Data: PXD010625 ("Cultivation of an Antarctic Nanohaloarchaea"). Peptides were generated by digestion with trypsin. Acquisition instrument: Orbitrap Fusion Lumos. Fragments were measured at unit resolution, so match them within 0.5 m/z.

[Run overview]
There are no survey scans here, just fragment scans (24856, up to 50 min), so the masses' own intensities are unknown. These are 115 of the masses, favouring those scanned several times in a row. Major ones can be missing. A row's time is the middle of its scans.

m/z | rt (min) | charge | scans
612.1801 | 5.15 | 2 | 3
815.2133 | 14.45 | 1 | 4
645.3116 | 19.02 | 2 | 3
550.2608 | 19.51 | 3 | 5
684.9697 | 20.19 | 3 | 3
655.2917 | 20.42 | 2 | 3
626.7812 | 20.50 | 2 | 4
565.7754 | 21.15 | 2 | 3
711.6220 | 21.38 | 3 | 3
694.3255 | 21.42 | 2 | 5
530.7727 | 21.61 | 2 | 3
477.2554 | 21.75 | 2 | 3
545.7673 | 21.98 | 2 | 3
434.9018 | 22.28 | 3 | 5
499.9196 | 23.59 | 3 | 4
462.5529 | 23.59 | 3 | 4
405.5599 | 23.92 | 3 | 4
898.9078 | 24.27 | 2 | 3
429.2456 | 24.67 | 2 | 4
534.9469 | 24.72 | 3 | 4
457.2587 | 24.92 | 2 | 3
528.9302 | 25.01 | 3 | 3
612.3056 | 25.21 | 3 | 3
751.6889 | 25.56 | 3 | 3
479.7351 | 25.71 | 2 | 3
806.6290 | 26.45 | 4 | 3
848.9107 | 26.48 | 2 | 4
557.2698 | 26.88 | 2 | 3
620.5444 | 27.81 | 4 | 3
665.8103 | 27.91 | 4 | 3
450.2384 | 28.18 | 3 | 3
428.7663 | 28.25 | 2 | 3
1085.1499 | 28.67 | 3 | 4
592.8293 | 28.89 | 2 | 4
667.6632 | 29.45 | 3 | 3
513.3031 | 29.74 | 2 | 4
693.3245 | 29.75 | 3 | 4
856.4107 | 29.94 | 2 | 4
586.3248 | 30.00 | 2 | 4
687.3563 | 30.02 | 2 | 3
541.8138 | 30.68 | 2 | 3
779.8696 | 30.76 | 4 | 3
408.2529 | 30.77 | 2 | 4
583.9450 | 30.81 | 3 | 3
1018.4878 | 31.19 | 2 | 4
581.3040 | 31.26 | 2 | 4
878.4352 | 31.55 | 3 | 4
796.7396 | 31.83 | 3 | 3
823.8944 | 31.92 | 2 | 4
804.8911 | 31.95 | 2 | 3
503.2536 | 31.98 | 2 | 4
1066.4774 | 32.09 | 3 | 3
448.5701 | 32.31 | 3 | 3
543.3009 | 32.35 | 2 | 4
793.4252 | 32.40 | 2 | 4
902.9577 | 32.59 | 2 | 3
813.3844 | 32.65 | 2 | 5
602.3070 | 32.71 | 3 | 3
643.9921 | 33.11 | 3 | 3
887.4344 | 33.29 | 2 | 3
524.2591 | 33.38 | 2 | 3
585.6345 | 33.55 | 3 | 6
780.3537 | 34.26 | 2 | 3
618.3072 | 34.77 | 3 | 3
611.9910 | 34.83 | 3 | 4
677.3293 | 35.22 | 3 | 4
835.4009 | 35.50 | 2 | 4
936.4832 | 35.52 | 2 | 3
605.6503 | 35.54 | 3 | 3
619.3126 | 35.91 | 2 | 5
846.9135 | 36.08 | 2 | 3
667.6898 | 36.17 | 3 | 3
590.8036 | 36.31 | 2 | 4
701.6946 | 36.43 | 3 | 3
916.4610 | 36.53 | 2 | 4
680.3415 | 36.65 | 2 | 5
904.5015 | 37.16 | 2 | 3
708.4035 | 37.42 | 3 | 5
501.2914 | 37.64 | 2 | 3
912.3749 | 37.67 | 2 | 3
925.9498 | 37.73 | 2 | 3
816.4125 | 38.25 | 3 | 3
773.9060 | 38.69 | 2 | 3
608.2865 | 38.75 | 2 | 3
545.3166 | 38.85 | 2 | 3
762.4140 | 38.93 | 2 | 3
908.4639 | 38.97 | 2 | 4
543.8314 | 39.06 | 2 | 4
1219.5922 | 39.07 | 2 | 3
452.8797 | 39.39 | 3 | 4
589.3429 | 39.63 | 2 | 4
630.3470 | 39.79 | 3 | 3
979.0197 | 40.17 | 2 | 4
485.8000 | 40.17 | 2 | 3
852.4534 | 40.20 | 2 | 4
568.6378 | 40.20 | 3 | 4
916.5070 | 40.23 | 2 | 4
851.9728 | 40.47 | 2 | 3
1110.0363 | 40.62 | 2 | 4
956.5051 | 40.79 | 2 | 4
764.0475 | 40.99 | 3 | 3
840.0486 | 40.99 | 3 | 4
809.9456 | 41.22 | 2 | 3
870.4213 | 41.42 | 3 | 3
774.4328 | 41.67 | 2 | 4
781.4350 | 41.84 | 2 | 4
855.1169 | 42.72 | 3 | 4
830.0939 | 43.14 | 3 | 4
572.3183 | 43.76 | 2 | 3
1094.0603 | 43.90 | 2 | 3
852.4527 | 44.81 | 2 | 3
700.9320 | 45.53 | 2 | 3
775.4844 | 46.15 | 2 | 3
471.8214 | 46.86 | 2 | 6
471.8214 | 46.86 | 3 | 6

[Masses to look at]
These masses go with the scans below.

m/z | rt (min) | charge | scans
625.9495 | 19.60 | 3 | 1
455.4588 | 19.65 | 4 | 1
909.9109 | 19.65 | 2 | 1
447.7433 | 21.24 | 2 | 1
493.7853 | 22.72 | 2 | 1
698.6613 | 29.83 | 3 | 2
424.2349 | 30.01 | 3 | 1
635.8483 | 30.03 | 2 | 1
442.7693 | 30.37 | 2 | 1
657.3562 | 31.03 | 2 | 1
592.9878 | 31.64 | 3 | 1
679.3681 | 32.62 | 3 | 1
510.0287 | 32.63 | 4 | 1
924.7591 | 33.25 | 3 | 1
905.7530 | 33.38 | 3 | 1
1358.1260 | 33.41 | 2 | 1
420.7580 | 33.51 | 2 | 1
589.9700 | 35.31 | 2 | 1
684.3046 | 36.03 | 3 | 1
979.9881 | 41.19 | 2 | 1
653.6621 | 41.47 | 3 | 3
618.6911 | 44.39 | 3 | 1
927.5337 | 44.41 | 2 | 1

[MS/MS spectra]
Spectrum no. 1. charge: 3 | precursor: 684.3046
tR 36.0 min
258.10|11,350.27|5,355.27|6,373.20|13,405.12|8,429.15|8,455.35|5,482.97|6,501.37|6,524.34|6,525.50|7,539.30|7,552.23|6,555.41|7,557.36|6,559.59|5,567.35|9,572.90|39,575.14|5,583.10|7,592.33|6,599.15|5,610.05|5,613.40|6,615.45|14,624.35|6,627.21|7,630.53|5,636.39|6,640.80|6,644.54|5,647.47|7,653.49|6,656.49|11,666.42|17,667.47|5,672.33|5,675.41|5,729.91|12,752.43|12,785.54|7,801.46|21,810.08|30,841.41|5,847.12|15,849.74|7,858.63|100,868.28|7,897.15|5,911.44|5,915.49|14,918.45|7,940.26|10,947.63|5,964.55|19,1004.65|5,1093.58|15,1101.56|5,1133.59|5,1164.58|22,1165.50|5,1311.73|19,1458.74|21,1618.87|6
Ions assigned:
m/z 858.63: y13 2+
m/z 572.90: y13 3+
m/z 810.08: y12 2+
m/z 1164.58: y9
m/z 801.46: y6
m/z 1458.74: y11
m/z 1311.73: y10
m/z 964.55: y7
m/z 1093.58: y8
m/z 615.45: y5
m/z 373.20: y3
m/z 729.91: y11 2+
m/z 656.49: y10 2+
m/z 258.10: y2-H2O
m/z 940.26: y14 2+
m/z 405.12: a4
m/z 583.10: y9 2+
m/z 647.47: y10-H2O 2+
m/z 1618.87: y12
m/z 501.37: y4
m/z 355.27: y3-H2O
m/z 482.97: y7 2+
m/z 1165.50: y9 iso1
m/z 575.14: b5-H2O
Assignment: GDYPC(+57.02)FFAEYWNKPEK
Probability: 99%
Runners-up: none found

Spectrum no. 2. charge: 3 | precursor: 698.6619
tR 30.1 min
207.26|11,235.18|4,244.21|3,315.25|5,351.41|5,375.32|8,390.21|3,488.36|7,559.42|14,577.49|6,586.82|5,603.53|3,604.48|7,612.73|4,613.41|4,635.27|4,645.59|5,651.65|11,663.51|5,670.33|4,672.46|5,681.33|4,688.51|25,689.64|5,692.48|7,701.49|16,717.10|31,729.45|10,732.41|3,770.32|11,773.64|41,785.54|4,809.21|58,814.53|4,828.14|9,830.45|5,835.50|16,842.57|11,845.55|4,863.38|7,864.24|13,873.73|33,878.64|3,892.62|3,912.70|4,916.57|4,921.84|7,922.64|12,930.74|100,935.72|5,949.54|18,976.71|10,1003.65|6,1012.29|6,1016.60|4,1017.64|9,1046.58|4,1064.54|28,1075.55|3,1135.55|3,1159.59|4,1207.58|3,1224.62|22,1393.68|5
Ions assigned:
m/z 930.74: y16 2+
m/z 809.21: y14 2+
m/z 773.64: y13 2+
m/z 873.73: y15 2+
m/z 717.10: y12 2+
m/z 688.51: b12-H2O 2+
m/z 701.49: y6
m/z 559.42: b10-H2O 2+
m/z 922.64: b8
m/z 651.65: y11 2+
m/z 207.26: a2
m/z 604.48: y5
m/z 1012.29: y17 2+
m/z 586.82: y10 2+
m/z 830.45: y7
m/z 1393.68: b12
m/z 351.41: y6 2+
m/z 235.18: b2
m/z 1016.60: y9
m/z 1135.55: b10
Assignment: AYNEALMERGEEPFANPR
Probability: 99%
Runners-up: none found

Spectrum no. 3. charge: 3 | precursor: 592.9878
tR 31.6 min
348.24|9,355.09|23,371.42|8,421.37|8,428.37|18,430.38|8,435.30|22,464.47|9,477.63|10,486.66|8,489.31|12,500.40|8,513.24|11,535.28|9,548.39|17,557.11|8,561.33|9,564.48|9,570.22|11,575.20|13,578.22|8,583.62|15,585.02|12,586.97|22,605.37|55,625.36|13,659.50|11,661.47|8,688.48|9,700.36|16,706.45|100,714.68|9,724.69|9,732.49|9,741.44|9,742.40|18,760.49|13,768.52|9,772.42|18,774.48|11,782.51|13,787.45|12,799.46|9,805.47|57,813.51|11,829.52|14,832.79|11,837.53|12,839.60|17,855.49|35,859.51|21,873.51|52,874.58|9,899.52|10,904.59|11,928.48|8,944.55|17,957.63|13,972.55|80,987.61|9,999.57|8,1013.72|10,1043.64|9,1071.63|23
Ions assigned:
m/z 706.45: y8
m/z 972.55: b8
m/z 805.47: y9
m/z 605.37: y7
m/z 873.51: b7
m/z 855.49: b7-H2O
m/z 1071.63: b9
m/z 586.97: b10 2+
m/z 435.30: y5
m/z 772.42: b6
m/z 548.39: y6
m/z 625.36: b5
m/z 787.45: b15 2+ or y9-H2O
m/z 904.59: y10
m/z 874.58: b7 iso1
m/z 348.24: y4
m/z 486.66: b8 2+
Assignment: IPREEFTVVTGLSGSGK
Probability: 99%
Runners-up: none found

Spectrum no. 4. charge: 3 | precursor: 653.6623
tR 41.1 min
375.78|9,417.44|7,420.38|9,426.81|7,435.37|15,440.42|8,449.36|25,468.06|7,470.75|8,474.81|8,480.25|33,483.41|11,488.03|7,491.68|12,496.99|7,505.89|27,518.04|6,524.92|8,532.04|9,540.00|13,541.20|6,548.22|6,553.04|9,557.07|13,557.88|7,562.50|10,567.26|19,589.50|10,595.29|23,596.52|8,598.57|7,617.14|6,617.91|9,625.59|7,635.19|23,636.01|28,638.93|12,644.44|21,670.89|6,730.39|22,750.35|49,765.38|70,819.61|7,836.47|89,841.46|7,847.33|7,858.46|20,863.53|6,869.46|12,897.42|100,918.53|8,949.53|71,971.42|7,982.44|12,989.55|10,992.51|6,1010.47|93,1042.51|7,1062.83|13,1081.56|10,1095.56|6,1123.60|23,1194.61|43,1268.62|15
Ions assigned:
m/z 897.42: b8
m/z 1010.47: b9
m/z 836.47: y8
m/z 949.53: y9
m/z 765.38: y7
m/z 750.35: b7
m/z 1194.61: b11
m/z 480.25: y4
m/z 505.89: b9 2+
m/z 449.36: b8 2+
m/z 1123.60: b10
m/z 595.29: y5
m/z 858.46: y16 2+
m/z 562.50: b10 2+
m/z 532.04: y10 2+
m/z 375.78: b7 2+
m/z 992.51: b9-H2O
Assignment: SRGDGYNFLLALGDSFAR
Probability: 99%
Runners-up: none found

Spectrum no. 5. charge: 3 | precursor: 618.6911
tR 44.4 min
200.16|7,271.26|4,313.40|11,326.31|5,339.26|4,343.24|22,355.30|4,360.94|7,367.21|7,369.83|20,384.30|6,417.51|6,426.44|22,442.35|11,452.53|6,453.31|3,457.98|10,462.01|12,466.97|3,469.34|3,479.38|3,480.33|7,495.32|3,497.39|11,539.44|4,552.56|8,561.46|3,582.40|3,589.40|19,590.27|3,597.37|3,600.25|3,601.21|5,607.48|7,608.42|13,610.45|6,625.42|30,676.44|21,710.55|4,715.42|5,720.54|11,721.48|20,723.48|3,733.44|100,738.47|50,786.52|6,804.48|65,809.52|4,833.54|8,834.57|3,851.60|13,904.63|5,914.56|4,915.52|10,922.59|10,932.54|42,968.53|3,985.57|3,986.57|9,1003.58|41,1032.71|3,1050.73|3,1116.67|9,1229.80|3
Ions assigned:
m/z 733.44: y7
m/z 804.48: y8
m/z 738.47: b7
m/z 932.54: y9
m/z 1003.58: y10
m/z 625.42: b6
m/z 426.44: b8 2+
m/z 343.24: y3
m/z 676.44: y6
m/z 369.83: b7 2+
m/z 721.48: b7-NH3
m/z 589.40: y5
m/z 851.60: b8
m/z 608.42: b6-NH3
m/z 462.01: b9 2+
m/z 442.35: y4
m/z 497.39: b5
m/z 313.40: b6 2+
m/z 720.54: b7-H2O
m/z 915.52: y9-NH3
m/z 457.98: y9-H2O 2+
m/z 922.59: b9
m/z 1116.67: y11
m/z 986.57: y10-NH3
m/z 833.54: b8-H2O
m/z 200.16: b2
m/z 480.33: b5-NH3
m/z 384.30: b4
m/z 786.52: y8-H2O
m/z 715.42: y7-H2O
m/z 326.31: y3-NH3
m/z 904.63: b9-H2O
m/z 271.26: b3
m/z 914.56: y9-H2O
m/z 710.55: a7
m/z 561.46: b11 2+
m/z 469.34: a5
m/z 590.27: y5 iso1
m/z 479.38: b5-H2O
m/z 1229.80: y12
m/z 597.37: a6
m/z 466.97: y9 2+
m/z 1032.71: b10-H2O
m/z 985.57: y10-H2O
m/z 1050.73: b10
Assignment: QAALIQLLAQAGSFVPAR
Probability: 99%
Runners-up: none found

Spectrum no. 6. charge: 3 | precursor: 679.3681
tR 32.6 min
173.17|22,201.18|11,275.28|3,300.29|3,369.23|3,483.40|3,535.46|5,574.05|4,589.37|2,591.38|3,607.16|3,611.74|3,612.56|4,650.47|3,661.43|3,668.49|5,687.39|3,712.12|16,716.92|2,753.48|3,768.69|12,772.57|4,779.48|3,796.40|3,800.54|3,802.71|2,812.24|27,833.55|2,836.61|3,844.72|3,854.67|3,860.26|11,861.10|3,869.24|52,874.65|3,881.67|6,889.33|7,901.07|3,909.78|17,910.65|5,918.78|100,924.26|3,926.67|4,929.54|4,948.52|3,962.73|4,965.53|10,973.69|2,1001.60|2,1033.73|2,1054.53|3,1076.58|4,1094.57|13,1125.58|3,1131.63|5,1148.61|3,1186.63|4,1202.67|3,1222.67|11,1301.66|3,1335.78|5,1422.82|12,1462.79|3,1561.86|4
Ions assigned:
m/z 918.78: y16 2+
m/z 869.24: y15 2+
m/z 812.24: y14 2+
m/z 173.17: a2
m/z 909.78: y16-H2O 2+
m/z 712.12: y12 2+
m/z 1094.57: y9
m/z 1422.82: y12
m/z 768.69: y13 2+
m/z 860.26: y15-H2O 2+
m/z 201.18: b2
m/z 1222.67: y10
m/z 965.53: y8
m/z 881.67: b16 2+
m/z 535.46: y4
m/z 668.49: y11 2+
m/z 1335.78: y11
m/z 1076.58: y9-H2O
m/z 948.52: y8-NH3
m/z 300.29: b3
m/z 779.48: y6
m/z 650.47: y5
m/z 275.28: y2
Assignment: SIVNSISLKEGEEDFLKK
Probability: 99%
Runners-up: none found

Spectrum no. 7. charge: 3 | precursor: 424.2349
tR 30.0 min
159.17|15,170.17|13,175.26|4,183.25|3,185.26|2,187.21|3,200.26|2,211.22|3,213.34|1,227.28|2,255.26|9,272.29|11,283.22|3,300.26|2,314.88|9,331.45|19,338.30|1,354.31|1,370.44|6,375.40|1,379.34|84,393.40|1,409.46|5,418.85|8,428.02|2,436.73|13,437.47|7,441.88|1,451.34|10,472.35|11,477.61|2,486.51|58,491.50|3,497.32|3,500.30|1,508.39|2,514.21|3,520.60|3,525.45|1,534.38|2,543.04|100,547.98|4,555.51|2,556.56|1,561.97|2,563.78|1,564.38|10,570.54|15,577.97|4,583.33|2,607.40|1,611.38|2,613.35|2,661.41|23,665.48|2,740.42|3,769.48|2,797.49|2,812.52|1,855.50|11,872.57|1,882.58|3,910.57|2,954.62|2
Ions assigned:
m/z 543.04: y9 2+
m/z 379.34: y6 2+
m/z 486.51: y8 2+
m/z 159.17: immonium W
m/z 436.73: y7 2+
m/z 855.50: y7-NH3
m/z 472.35: y4
m/z 272.29: a2
m/z 314.88: y5 2+
m/z 175.26: y1
m/z 740.42: y6-NH3
m/z 514.21: b4
m/z 300.26: b2
Assignment: WLVDERPSIR
Probability: 99%
Runners-up: none found

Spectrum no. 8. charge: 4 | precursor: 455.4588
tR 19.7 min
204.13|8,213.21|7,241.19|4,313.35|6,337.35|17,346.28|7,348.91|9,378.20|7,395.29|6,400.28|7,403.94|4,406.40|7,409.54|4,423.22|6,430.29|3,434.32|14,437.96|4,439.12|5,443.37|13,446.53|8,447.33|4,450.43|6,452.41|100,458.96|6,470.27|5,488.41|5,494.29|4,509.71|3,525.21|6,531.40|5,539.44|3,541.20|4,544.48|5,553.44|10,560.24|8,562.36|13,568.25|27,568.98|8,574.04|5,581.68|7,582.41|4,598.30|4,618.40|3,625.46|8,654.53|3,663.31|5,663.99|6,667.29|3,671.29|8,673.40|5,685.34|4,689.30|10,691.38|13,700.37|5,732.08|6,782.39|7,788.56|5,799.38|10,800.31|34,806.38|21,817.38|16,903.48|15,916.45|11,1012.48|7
Ions assigned:
m/z 452.41: y8 2+
m/z 806.38: y7
m/z 903.48: y8
m/z 434.32: y4
m/z 562.36: y5
m/z 691.38: y6
m/z 443.37: y8-H2O 2+
m/z 916.45: b8
m/z 553.44: y10 2+
m/z 799.38: b14-H2O 2+
m/z 204.13: y2
m/z 673.40: y6-H2O
m/z 663.31: y12 2+
m/z 494.29: b4
Assignment: VQEHYGSDPDEKTEGK
Probability: 99%
Runners-up: none found

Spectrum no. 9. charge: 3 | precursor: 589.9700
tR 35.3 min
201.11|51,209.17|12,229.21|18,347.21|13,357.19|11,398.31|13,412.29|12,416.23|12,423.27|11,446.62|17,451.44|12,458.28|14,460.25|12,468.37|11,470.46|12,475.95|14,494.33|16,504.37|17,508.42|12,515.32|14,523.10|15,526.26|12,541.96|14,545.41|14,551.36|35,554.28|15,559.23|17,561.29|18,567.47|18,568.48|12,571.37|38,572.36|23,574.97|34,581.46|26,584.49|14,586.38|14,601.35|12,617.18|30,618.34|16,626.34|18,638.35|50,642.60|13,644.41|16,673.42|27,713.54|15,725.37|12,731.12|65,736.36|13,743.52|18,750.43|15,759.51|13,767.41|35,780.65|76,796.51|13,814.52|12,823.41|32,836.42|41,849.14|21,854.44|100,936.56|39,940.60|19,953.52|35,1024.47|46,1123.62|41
Ions assigned:
m/z 854.44: y8
m/z 201.11: a2
m/z 638.35: y6
m/z 1024.47: y10
m/z 1123.62: y11
m/z 836.42: y8-H2O
m/z 767.41: y7
m/z 551.36: y5
m/z 953.52: y9
m/z 626.34: b7-H2O
m/z 229.21: b2
m/z 743.52: b8
m/z 644.41: b7
m/z 494.33: y4
m/z 750.43: y7-NH3
m/z 545.41: b6
m/z 347.21: y3
m/z 796.51: b9-H2O
m/z 416.23: a5
m/z 814.52: b9
m/z 357.19: b4
Assignment: DIGASTVVAVSESGFTAR selected as M+1
Probability: 99%
Runners-up: none found

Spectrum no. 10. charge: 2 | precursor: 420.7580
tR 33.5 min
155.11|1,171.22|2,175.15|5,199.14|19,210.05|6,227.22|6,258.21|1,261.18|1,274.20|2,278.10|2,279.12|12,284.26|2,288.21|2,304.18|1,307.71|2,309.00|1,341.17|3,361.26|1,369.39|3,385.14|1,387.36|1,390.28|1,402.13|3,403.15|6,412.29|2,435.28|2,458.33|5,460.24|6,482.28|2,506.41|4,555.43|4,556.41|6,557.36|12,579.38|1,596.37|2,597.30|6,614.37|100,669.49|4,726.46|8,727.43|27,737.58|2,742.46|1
Ions assigned:
m/z 614.37: y5
m/z 727.43: y6
m/z 199.14: a2
m/z 279.12: y4 2+
m/z 557.36: y4
m/z 597.30: y5-NH3
m/z 460.24: y3
m/z 227.22: b2
m/z 175.15: y1
m/z 307.71: y5 2+
m/z 284.26: b3
Assignment: LLGPWVR
Probability: 99%
Runners-up: none found

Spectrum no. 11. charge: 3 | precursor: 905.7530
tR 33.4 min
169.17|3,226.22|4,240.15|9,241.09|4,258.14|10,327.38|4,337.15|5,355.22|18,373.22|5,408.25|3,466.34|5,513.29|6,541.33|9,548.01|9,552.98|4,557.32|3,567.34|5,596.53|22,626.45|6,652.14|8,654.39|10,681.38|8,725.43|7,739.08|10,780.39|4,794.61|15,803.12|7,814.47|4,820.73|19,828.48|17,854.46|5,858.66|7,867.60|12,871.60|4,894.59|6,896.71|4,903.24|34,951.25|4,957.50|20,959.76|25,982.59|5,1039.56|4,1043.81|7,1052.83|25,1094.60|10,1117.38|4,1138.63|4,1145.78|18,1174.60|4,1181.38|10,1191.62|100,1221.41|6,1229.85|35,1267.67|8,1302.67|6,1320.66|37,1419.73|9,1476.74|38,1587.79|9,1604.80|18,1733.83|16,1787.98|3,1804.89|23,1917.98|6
Ions assigned:
m/z 1191.62: y10
m/z 1476.74: y13
m/z 1320.66: y11
m/z 1229.85: y22 2+
m/z 903.24: y16 2+
m/z 1052.83: y18 2+
m/z 959.76: y17 2+
m/z 1804.89: y16
m/z 596.53: y10 2+ or y16-H2O 3+
m/z 957.50: y8
m/z 355.22: b3
m/z 1145.78: y20 2+
m/z 1604.80: y14
m/z 828.48: y7
m/z 1733.83: y15
m/z 867.60: y15 2+
m/z 1094.60: y9
m/z 258.14: b2
m/z 739.08: y13 2+
m/z 1181.38: y21 2+
m/z 240.15: b2-H2O
m/z 548.01: y9 2+
m/z 1419.73: y12
m/z 1587.79: y14-NH3
m/z 681.38: y6
m/z 858.66: y15-H2O 2+
m/z 1917.98: y17
m/z 1302.67: y11-H2O
m/z 337.15: b3-H2O
m/z 466.34: y4
m/z 982.59: b9
m/z 567.34: y5
m/z 1174.60: y10-NH3
m/z 780.39: b7-H2O
m/z 408.25: b4-H2O
Assignment: EQPAGEWLAEQGVEPHEFNTYGAR
Probability: 99%
Runners-up: none found

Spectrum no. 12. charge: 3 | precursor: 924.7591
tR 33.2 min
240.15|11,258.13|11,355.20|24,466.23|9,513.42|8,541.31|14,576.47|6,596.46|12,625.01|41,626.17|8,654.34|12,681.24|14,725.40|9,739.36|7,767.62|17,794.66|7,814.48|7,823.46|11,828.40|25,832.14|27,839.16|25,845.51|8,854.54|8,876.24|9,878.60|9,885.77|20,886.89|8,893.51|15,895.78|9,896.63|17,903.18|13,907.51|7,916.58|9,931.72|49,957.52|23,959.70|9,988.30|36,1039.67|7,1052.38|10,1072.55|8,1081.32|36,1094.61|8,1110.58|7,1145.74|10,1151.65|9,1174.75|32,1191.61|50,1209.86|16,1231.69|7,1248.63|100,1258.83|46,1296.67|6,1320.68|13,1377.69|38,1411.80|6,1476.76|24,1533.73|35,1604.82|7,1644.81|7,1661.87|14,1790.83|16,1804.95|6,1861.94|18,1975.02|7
Against scan 11, this peptide measures about 57.02 Da heavier. Shared peaks include that scan's b2, b3, y7 and y8. Shifted by that mass, divided by the ion's charge: scan 11's y9 to 1151.65, y9 2+ to 576.47, y10 to 1248.63, y11 to 1377.69, y12 to 1476.76.
Ions assigned:
m/z 1248.63: y10
m/z 931.72: y16 2+
m/z 625.01: y10 2+
m/z 1377.69: y11
m/z 988.30: y17 2+
m/z 1081.32: y18 2+
m/z 1533.73: y13
m/z 839.16: y22 3+
m/z 828.40: y7
m/z 355.20: b3
m/z 1476.76: y12
m/z 957.52: y8
m/z 1861.94: y16
m/z 767.62: y13 2+
m/z 1790.83: y15
m/z 1209.86: y21 2+
m/z 893.51: b8-H2O
m/z 1661.87: y14
m/z 240.15: b2-H2O
m/z 258.13: b2
m/z 1145.74: y19 2+
m/z 1151.65: y9
m/z 466.23: y4 or b5-NH3
m/z 895.78: y15 2+
m/z 1975.02: y17
m/z 1231.69: y10-NH3
m/z 1644.81: y14-NH3
m/z 1604.82: b15-NH3
m/z 1296.67: b12
m/z 576.47: y9 2+
Assignment: EQPAGEWLAEQGVEPH(+57.02)EFNTYGAR
Probability: 70%
Runners-up: none found

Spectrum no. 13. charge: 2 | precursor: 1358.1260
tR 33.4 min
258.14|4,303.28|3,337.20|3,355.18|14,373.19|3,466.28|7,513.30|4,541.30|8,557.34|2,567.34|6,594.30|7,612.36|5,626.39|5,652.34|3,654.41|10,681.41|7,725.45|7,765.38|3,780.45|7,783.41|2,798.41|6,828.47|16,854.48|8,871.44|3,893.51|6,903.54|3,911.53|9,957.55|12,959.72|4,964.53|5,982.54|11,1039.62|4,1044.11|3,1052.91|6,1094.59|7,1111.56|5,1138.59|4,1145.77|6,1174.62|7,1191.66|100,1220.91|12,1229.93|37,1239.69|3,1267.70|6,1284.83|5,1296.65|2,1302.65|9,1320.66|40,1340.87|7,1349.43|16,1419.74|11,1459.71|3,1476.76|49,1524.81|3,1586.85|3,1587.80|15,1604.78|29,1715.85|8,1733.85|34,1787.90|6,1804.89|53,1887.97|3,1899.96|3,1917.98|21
The same neutral mass as scan 11, at another charge and at about the same time. The peaks in common include scan 11's y13, y14, y15, y16, y17, y17 2+, y20 2+ and y22 2+.
Ions assigned:
m/z 1191.66: y10
m/z 1804.89: y16
m/z 1476.76: y13
m/z 1320.66: y11
m/z 1229.93: y22 2+
m/z 1733.85: y15
m/z 1604.78: y14
m/z 1917.98: y17
m/z 828.47: y7
m/z 1349.43: precursor-H2O 2+
m/z 1587.80: y14-NH3
m/z 355.18: b3
m/z 1220.91: y22-H2O 2+
m/z 957.55: y8
m/z 1419.74: y12
m/z 982.54: b9
m/z 911.53: b8
m/z 1302.65: y11-H2O
m/z 1715.85: y15-H2O
m/z 681.41: y6
m/z 1174.62: y10-NH3
m/z 594.30: b6-H2O
m/z 780.45: b7-H2O
m/z 1787.90: y16-NH3
m/z 1145.77: y20 2+
m/z 798.41: b7
m/z 893.51: b8-H2O
m/z 567.34: y5
m/z 1111.56: b10
m/z 964.53: b9-H2O
m/z 612.36: b6
m/z 258.14: b2
m/z 959.72: y17 2+
m/z 337.20: b3-H2O
m/z 1586.85: y14-H2O
m/z 1899.96: y17-H2O
m/z 1459.71: y13-NH3
m/z 303.28: y3
m/z 1524.81: b14
m/z 1887.97: b17
m/z 1239.69: b11
m/z 1296.65: b12
Assignment: EQPAGEWLAEQGVEPHEFNTYGAR
Probability: 99%
Runners-up: none found

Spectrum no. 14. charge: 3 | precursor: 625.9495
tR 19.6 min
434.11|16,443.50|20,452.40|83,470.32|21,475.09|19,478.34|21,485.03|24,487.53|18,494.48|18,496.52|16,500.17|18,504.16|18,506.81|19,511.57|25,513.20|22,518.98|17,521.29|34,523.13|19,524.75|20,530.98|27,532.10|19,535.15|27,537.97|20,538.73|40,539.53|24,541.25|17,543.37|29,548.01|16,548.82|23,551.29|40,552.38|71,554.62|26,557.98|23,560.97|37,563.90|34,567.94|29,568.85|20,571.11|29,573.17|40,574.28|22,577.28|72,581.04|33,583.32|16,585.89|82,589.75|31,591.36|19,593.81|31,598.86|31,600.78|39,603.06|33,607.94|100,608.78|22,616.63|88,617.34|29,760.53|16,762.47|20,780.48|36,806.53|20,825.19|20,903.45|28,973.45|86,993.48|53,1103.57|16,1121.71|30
Ions assigned:
m/z 973.45: b8
m/z 452.40: y8 2+
m/z 551.29: b4
m/z 903.45: y8
m/z 825.19: y14 2+
m/z 806.53: y7
m/z 487.53: b8 2+
m/z 434.11: y4
m/z 760.53: y13 2+
Assignment: VQEH(+57.02)YGSDPDEKTEGK
Probability: 20%
Runners-up: VQEHYGSD(+57.02)PDEKTEGK (10%)
The doubt is over which residue is modified.

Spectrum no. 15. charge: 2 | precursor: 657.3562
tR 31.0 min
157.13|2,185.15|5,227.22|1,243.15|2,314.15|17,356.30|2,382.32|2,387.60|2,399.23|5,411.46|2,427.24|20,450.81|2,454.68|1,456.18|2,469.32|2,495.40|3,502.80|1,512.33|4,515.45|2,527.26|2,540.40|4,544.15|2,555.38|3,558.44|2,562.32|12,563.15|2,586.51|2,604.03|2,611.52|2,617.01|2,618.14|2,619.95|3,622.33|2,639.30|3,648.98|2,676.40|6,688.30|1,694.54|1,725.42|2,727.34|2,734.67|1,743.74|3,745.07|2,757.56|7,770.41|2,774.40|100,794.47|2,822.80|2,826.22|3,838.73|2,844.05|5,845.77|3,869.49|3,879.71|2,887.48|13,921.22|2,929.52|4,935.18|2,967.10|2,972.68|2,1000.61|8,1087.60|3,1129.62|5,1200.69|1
Ions assigned:
m/z 774.40: y7
m/z 427.24: b4
m/z 314.15: b3
m/z 887.48: y8
m/z 562.32: y5
m/z 1000.61: y9
m/z 1129.62: y10
m/z 399.23: a4
m/z 185.15: b2
m/z 512.33: a5
m/z 540.40: b5
m/z 869.49: y8-H2O
m/z 563.15: y5 iso1
Assignment: LAELIPDATTNR
Probability: 99%
Runners-up: none found

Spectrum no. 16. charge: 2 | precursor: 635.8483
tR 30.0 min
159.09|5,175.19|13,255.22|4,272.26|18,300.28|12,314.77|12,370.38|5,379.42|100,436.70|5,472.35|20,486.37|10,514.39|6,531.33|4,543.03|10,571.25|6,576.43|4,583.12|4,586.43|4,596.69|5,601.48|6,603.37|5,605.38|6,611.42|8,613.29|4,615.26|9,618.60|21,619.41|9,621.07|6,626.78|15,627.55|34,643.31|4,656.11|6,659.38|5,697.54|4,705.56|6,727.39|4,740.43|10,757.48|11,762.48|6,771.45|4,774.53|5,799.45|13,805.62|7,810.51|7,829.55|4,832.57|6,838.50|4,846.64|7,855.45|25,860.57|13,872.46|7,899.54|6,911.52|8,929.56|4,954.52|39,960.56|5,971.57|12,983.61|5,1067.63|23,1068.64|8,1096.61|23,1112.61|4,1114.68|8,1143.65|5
The same neutral mass as scan 7, at another charge and at about the same time. The peaks in common include scan 7's b2, b4, y1, y4, y5 2+, y6 2+ and y9 2+.
Ions assigned:
m/z 379.42: y6 2+
m/z 954.52: y8-NH3
m/z 855.45: y7-NH3
m/z 1067.63: y9-NH3
m/z 1096.61: b9
m/z 472.35: y4
m/z 272.26: a2
m/z 626.78: precursor-H2O 2+
m/z 175.19: y1
m/z 799.45: b6
m/z 300.28: b2
m/z 314.77: y5 2+
m/z 971.57: y8
m/z 757.48: y6
m/z 543.03: y9 2+
m/z 740.43: y6-NH3
m/z 486.37: y8 2+ or a4
m/z 1068.64: y9-NH3 iso1
m/z 611.42: y5-NH3
m/z 872.46: y7
m/z 514.39: b4
m/z 983.61: b8
m/z 643.31: b5
m/z 771.45: a6
Assignment: WLVDERPSIR
Probability: 99%
Runners-up: none found

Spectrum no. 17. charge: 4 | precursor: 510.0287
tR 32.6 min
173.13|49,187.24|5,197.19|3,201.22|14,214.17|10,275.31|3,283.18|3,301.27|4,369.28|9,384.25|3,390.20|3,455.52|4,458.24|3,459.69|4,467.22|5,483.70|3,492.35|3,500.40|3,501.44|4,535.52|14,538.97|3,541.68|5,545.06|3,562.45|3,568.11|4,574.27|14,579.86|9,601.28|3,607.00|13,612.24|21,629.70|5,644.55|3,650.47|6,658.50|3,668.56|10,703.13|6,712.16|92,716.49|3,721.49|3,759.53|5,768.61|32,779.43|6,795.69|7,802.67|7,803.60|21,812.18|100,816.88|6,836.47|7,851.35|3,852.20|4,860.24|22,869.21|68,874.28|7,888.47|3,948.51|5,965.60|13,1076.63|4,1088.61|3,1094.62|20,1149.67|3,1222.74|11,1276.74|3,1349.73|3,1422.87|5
Ions assigned:
m/z 812.18: y14 2+
m/z 712.16: y12 2+
m/z 869.21: y15 2+
m/z 173.13: a2
m/z 768.61: y13 2+
m/z 860.24: y15-H2O 2+
m/z 612.24: y10 2+
m/z 1094.62: y9
m/z 535.52: y4
m/z 201.22: b2
m/z 965.60: y8
m/z 1222.74: y10
m/z 668.56: y11 2+
m/z 579.86: y15 3+
m/z 650.47: y5
m/z 779.43: y6
m/z 759.53: y13-H2O 2+
m/z 948.51: y8-NH3
m/z 1422.87: y12
m/z 501.44: b5
m/z 1076.63: y9-H2O
m/z 275.31: y2
Assignment: SIVNSISLKEGEEDFLKK selected as M+1
Probability: 99%
Runners-up: none found

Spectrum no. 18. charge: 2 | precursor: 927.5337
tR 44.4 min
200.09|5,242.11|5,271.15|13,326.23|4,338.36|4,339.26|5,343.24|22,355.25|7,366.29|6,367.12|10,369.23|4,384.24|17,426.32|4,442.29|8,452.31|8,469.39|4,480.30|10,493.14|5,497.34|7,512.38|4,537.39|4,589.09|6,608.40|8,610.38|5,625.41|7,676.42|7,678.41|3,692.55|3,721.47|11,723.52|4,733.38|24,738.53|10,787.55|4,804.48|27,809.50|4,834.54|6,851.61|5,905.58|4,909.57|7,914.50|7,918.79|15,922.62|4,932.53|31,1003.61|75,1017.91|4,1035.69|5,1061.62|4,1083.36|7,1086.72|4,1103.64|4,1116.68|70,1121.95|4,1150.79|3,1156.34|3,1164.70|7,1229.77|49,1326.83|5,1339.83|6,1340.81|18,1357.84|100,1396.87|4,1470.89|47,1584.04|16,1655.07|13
Same neutral mass as scan 5, at another charge and at about the same time. Recurring here: scan 5's y4, y6, y7, y8, y9, y10, y11 and y12.
Ions assigned:
m/z 1357.84: y13
m/z 1003.61: y10
m/z 1116.68: y11
m/z 1229.77: y12
m/z 1470.89: y14
m/z 932.53: y9
m/z 804.48: y8
m/z 733.38: y7
m/z 343.24: y3
m/z 1340.81: y13-NH3
m/z 384.24: b4
m/z 1584.04: y15
m/z 918.79: precursor-H2O 2+
m/z 271.15: b3
m/z 1655.07: y16
m/z 721.47: b7-NH3
m/z 738.53: b7
m/z 480.30: b5-NH3
m/z 367.12: b4-NH3
m/z 608.40: b6-NH3
m/z 442.29: y4
m/z 497.34: b5
m/z 625.41: b6
m/z 676.42: y6
m/z 914.50: y9-H2O
m/z 834.54: b8-NH3
m/z 1339.83: y13-H2O
m/z 366.29: b4-H2O
m/z 851.61: b8
m/z 200.09: b2
m/z 922.62: b9
m/z 469.39: a5
m/z 905.58: b9-NH3
m/z 1103.64: b11-H2O
m/z 787.55: y8-NH3
m/z 326.23: y3-NH3
m/z 1150.79: a12
Assignment: QAALIQLLAQAGSFVPAR
Probability: 99%
Runners-up: none found

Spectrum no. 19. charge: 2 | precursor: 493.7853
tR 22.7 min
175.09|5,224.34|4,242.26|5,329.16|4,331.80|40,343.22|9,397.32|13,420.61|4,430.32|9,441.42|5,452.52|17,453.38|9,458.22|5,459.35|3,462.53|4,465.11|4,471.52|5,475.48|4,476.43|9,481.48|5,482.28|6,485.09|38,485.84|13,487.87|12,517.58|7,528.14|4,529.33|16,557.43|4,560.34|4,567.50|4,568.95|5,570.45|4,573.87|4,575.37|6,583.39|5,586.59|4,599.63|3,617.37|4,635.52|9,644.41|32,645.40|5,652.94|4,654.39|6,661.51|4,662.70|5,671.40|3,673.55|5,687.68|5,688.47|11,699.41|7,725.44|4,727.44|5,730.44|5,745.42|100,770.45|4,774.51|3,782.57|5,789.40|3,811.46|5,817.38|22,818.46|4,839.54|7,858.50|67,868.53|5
Ions assigned:
m/z 745.42: y7
m/z 858.50: y8
m/z 485.09: precursor-H2O 2+
m/z 644.41: y6
m/z 529.33: y5
m/z 430.32: y4
m/z 343.22: b3
m/z 175.09: y1
m/z 458.22: b4
m/z 727.44: y7-H2O
m/z 645.40: y6 iso1
m/z 242.26: b2
m/z 329.16: y3
m/z 557.43: b5
Assignment: KLTDVTGPR
Probability: 99%
Runners-up: none found

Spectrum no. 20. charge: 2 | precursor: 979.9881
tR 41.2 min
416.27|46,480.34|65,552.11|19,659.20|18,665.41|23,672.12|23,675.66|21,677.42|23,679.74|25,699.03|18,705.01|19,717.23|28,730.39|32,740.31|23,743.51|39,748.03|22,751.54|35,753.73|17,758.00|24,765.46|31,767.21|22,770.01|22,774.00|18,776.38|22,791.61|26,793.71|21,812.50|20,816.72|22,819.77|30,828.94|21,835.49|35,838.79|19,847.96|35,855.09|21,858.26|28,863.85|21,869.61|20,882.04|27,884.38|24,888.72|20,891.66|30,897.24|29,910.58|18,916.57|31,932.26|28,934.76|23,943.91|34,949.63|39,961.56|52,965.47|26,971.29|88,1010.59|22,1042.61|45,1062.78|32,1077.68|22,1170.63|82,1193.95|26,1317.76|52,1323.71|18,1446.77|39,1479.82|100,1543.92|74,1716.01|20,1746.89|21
Same neutral mass as scan 4, at another charge and at about the same time. Recurring here: that scan's b9, y4, y7 and y9.
Ions assigned:
m/z 1479.82: b14
m/z 971.29: precursor-H2O 2+
m/z 1543.92: y14
m/z 480.34: y4
m/z 416.27: b4
m/z 949.63: y9
m/z 1062.78: y10
m/z 765.46: y7
m/z 1010.59: b9
m/z 1716.01: y16
m/z 1323.71: y12
Assignment: SRGDGYNFLLALGDSFAR
Probability: 90%
Runners-up: none found

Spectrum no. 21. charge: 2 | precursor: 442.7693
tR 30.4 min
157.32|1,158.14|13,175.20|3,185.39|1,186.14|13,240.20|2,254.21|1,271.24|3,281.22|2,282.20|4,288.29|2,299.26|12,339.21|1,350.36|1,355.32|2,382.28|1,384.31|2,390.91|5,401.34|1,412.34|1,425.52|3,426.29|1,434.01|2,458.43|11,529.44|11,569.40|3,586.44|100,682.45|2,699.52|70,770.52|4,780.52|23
Ions assigned:
m/z 586.44: y6
m/z 699.52: y7
m/z 158.14: a2 or y1-NH3
m/z 186.14: b2
m/z 299.26: b3
m/z 458.43: y4
m/z 529.44: y5
m/z 770.52: y8
m/z 282.20: b3-NH3
m/z 175.20: y1
m/z 281.22: b3-H2O
m/z 434.01: precursor-H2O 2+
m/z 288.29: y2
m/z 401.34: y3
Assignment: NALGAGILR
Probability: 99%
Runners-up: none found

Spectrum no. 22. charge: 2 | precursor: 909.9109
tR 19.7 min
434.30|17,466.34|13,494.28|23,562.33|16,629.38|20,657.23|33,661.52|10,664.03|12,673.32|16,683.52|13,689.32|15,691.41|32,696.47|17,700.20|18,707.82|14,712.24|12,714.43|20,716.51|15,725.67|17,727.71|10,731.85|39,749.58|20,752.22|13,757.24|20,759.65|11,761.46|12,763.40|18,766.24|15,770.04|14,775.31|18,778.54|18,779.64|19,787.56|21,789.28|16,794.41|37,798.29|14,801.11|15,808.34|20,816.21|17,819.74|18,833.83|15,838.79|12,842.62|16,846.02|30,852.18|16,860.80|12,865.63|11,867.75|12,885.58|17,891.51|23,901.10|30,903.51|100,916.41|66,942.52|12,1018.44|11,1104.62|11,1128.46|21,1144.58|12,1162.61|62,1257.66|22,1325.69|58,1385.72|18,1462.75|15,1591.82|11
Same neutral mass as scan 8, in a different charge state and at about the same time. Shared peaks include scan 8's b4, b8, y4, y5, y6 and y8.
Ions assigned:
m/z 903.51: y8
m/z 916.41: b8
m/z 1162.61: y11
m/z 1325.69: y12
m/z 731.85: y13 2+
m/z 657.23: b5
m/z 691.41: y6
m/z 901.10: precursor-H2O 2+
m/z 494.28: b4
m/z 1257.66: b11
m/z 1128.46: b10
m/z 714.43: b6
m/z 629.38: a5
m/z 1385.72: b12
m/z 434.30: y4
m/z 562.33: y5
m/z 1462.75: y13
m/z 466.34: a4
m/z 1144.58: y11-H2O
m/z 1591.82: y14
m/z 1018.44: y9
Assignment: VQEHYGSDPDEKTEGK
Probability: 99%
Runners-up: none found

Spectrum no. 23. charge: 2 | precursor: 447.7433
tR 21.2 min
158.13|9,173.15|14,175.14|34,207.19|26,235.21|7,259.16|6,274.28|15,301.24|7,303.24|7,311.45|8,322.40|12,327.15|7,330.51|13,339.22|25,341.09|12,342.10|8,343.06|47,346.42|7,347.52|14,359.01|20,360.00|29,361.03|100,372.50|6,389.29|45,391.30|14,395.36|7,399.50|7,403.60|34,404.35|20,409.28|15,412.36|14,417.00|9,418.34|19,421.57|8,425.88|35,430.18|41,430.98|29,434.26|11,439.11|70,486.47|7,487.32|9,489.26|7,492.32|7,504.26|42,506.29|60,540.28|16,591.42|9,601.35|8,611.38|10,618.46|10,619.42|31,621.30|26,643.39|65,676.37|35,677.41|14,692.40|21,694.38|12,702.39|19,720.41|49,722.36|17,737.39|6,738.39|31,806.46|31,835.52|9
Ions assigned:
m/z 439.11: precursor-H2O 2+
m/z 506.29: b4
m/z 720.41: b6
m/z 389.29: y3
m/z 504.26: y4
m/z 175.14: y1
m/z 619.42: b5
m/z 207.19: a2
m/z 692.40: a6
m/z 702.39: b6-H2O
m/z 391.30: b3
m/z 412.36: y6 2+
m/z 487.32: y4-NH3
m/z 158.13: y1-NH3
m/z 601.35: b5-H2O
m/z 489.26: b4-NH3
m/z 235.21: b2
m/z 259.16: y2-NH3
Assignment: AYRDLTR
Probability: 90%
Runners-up: none found

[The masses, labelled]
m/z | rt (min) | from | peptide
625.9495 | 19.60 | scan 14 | VQEH(+57.02)YGSDPDEKTEGK (only a guess)
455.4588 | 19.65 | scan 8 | VQEHYGSDPDEKTEGK
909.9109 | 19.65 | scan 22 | VQEHYGSDPDEKTEGK
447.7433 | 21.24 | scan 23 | AYRDLTR
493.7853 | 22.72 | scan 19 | KLTDVTGPR
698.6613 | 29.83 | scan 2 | AYNEALMERGEEPFANPR
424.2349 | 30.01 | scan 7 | WLVDERPSIR
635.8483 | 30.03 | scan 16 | WLVDERPSIR
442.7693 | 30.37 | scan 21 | NALGAGILR
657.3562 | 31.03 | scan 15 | LAELIPDATTNR
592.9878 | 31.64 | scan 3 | IPREEFTVVTGLSGSGK
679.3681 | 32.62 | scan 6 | SIVNSISLKEGEEDFLKK
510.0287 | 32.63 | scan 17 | SIVNSISLKEGEEDFLKK selected as M+1
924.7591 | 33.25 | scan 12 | EQPAGEWLAEQGVEPH(+57.02)EFNTYGAR (uncertain)
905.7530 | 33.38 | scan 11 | EQPAGEWLAEQGVEPHEFNTYGAR
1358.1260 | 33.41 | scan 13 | EQPAGEWLAEQGVEPHEFNTYGAR
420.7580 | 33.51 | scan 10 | LLGPWVR
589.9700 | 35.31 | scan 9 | DIGASTVVAVSESGFTAR selected as M+1
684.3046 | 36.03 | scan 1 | GDYPC(+57.02)FFAEYWNKPEK
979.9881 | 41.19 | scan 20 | SRGDGYNFLLALGDSFAR
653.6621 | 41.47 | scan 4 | SRGDGYNFLLALGDSFAR
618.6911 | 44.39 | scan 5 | QAALIQLLAQAGSFVPAR
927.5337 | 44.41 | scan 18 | QAALIQLLAQAGSFVPAR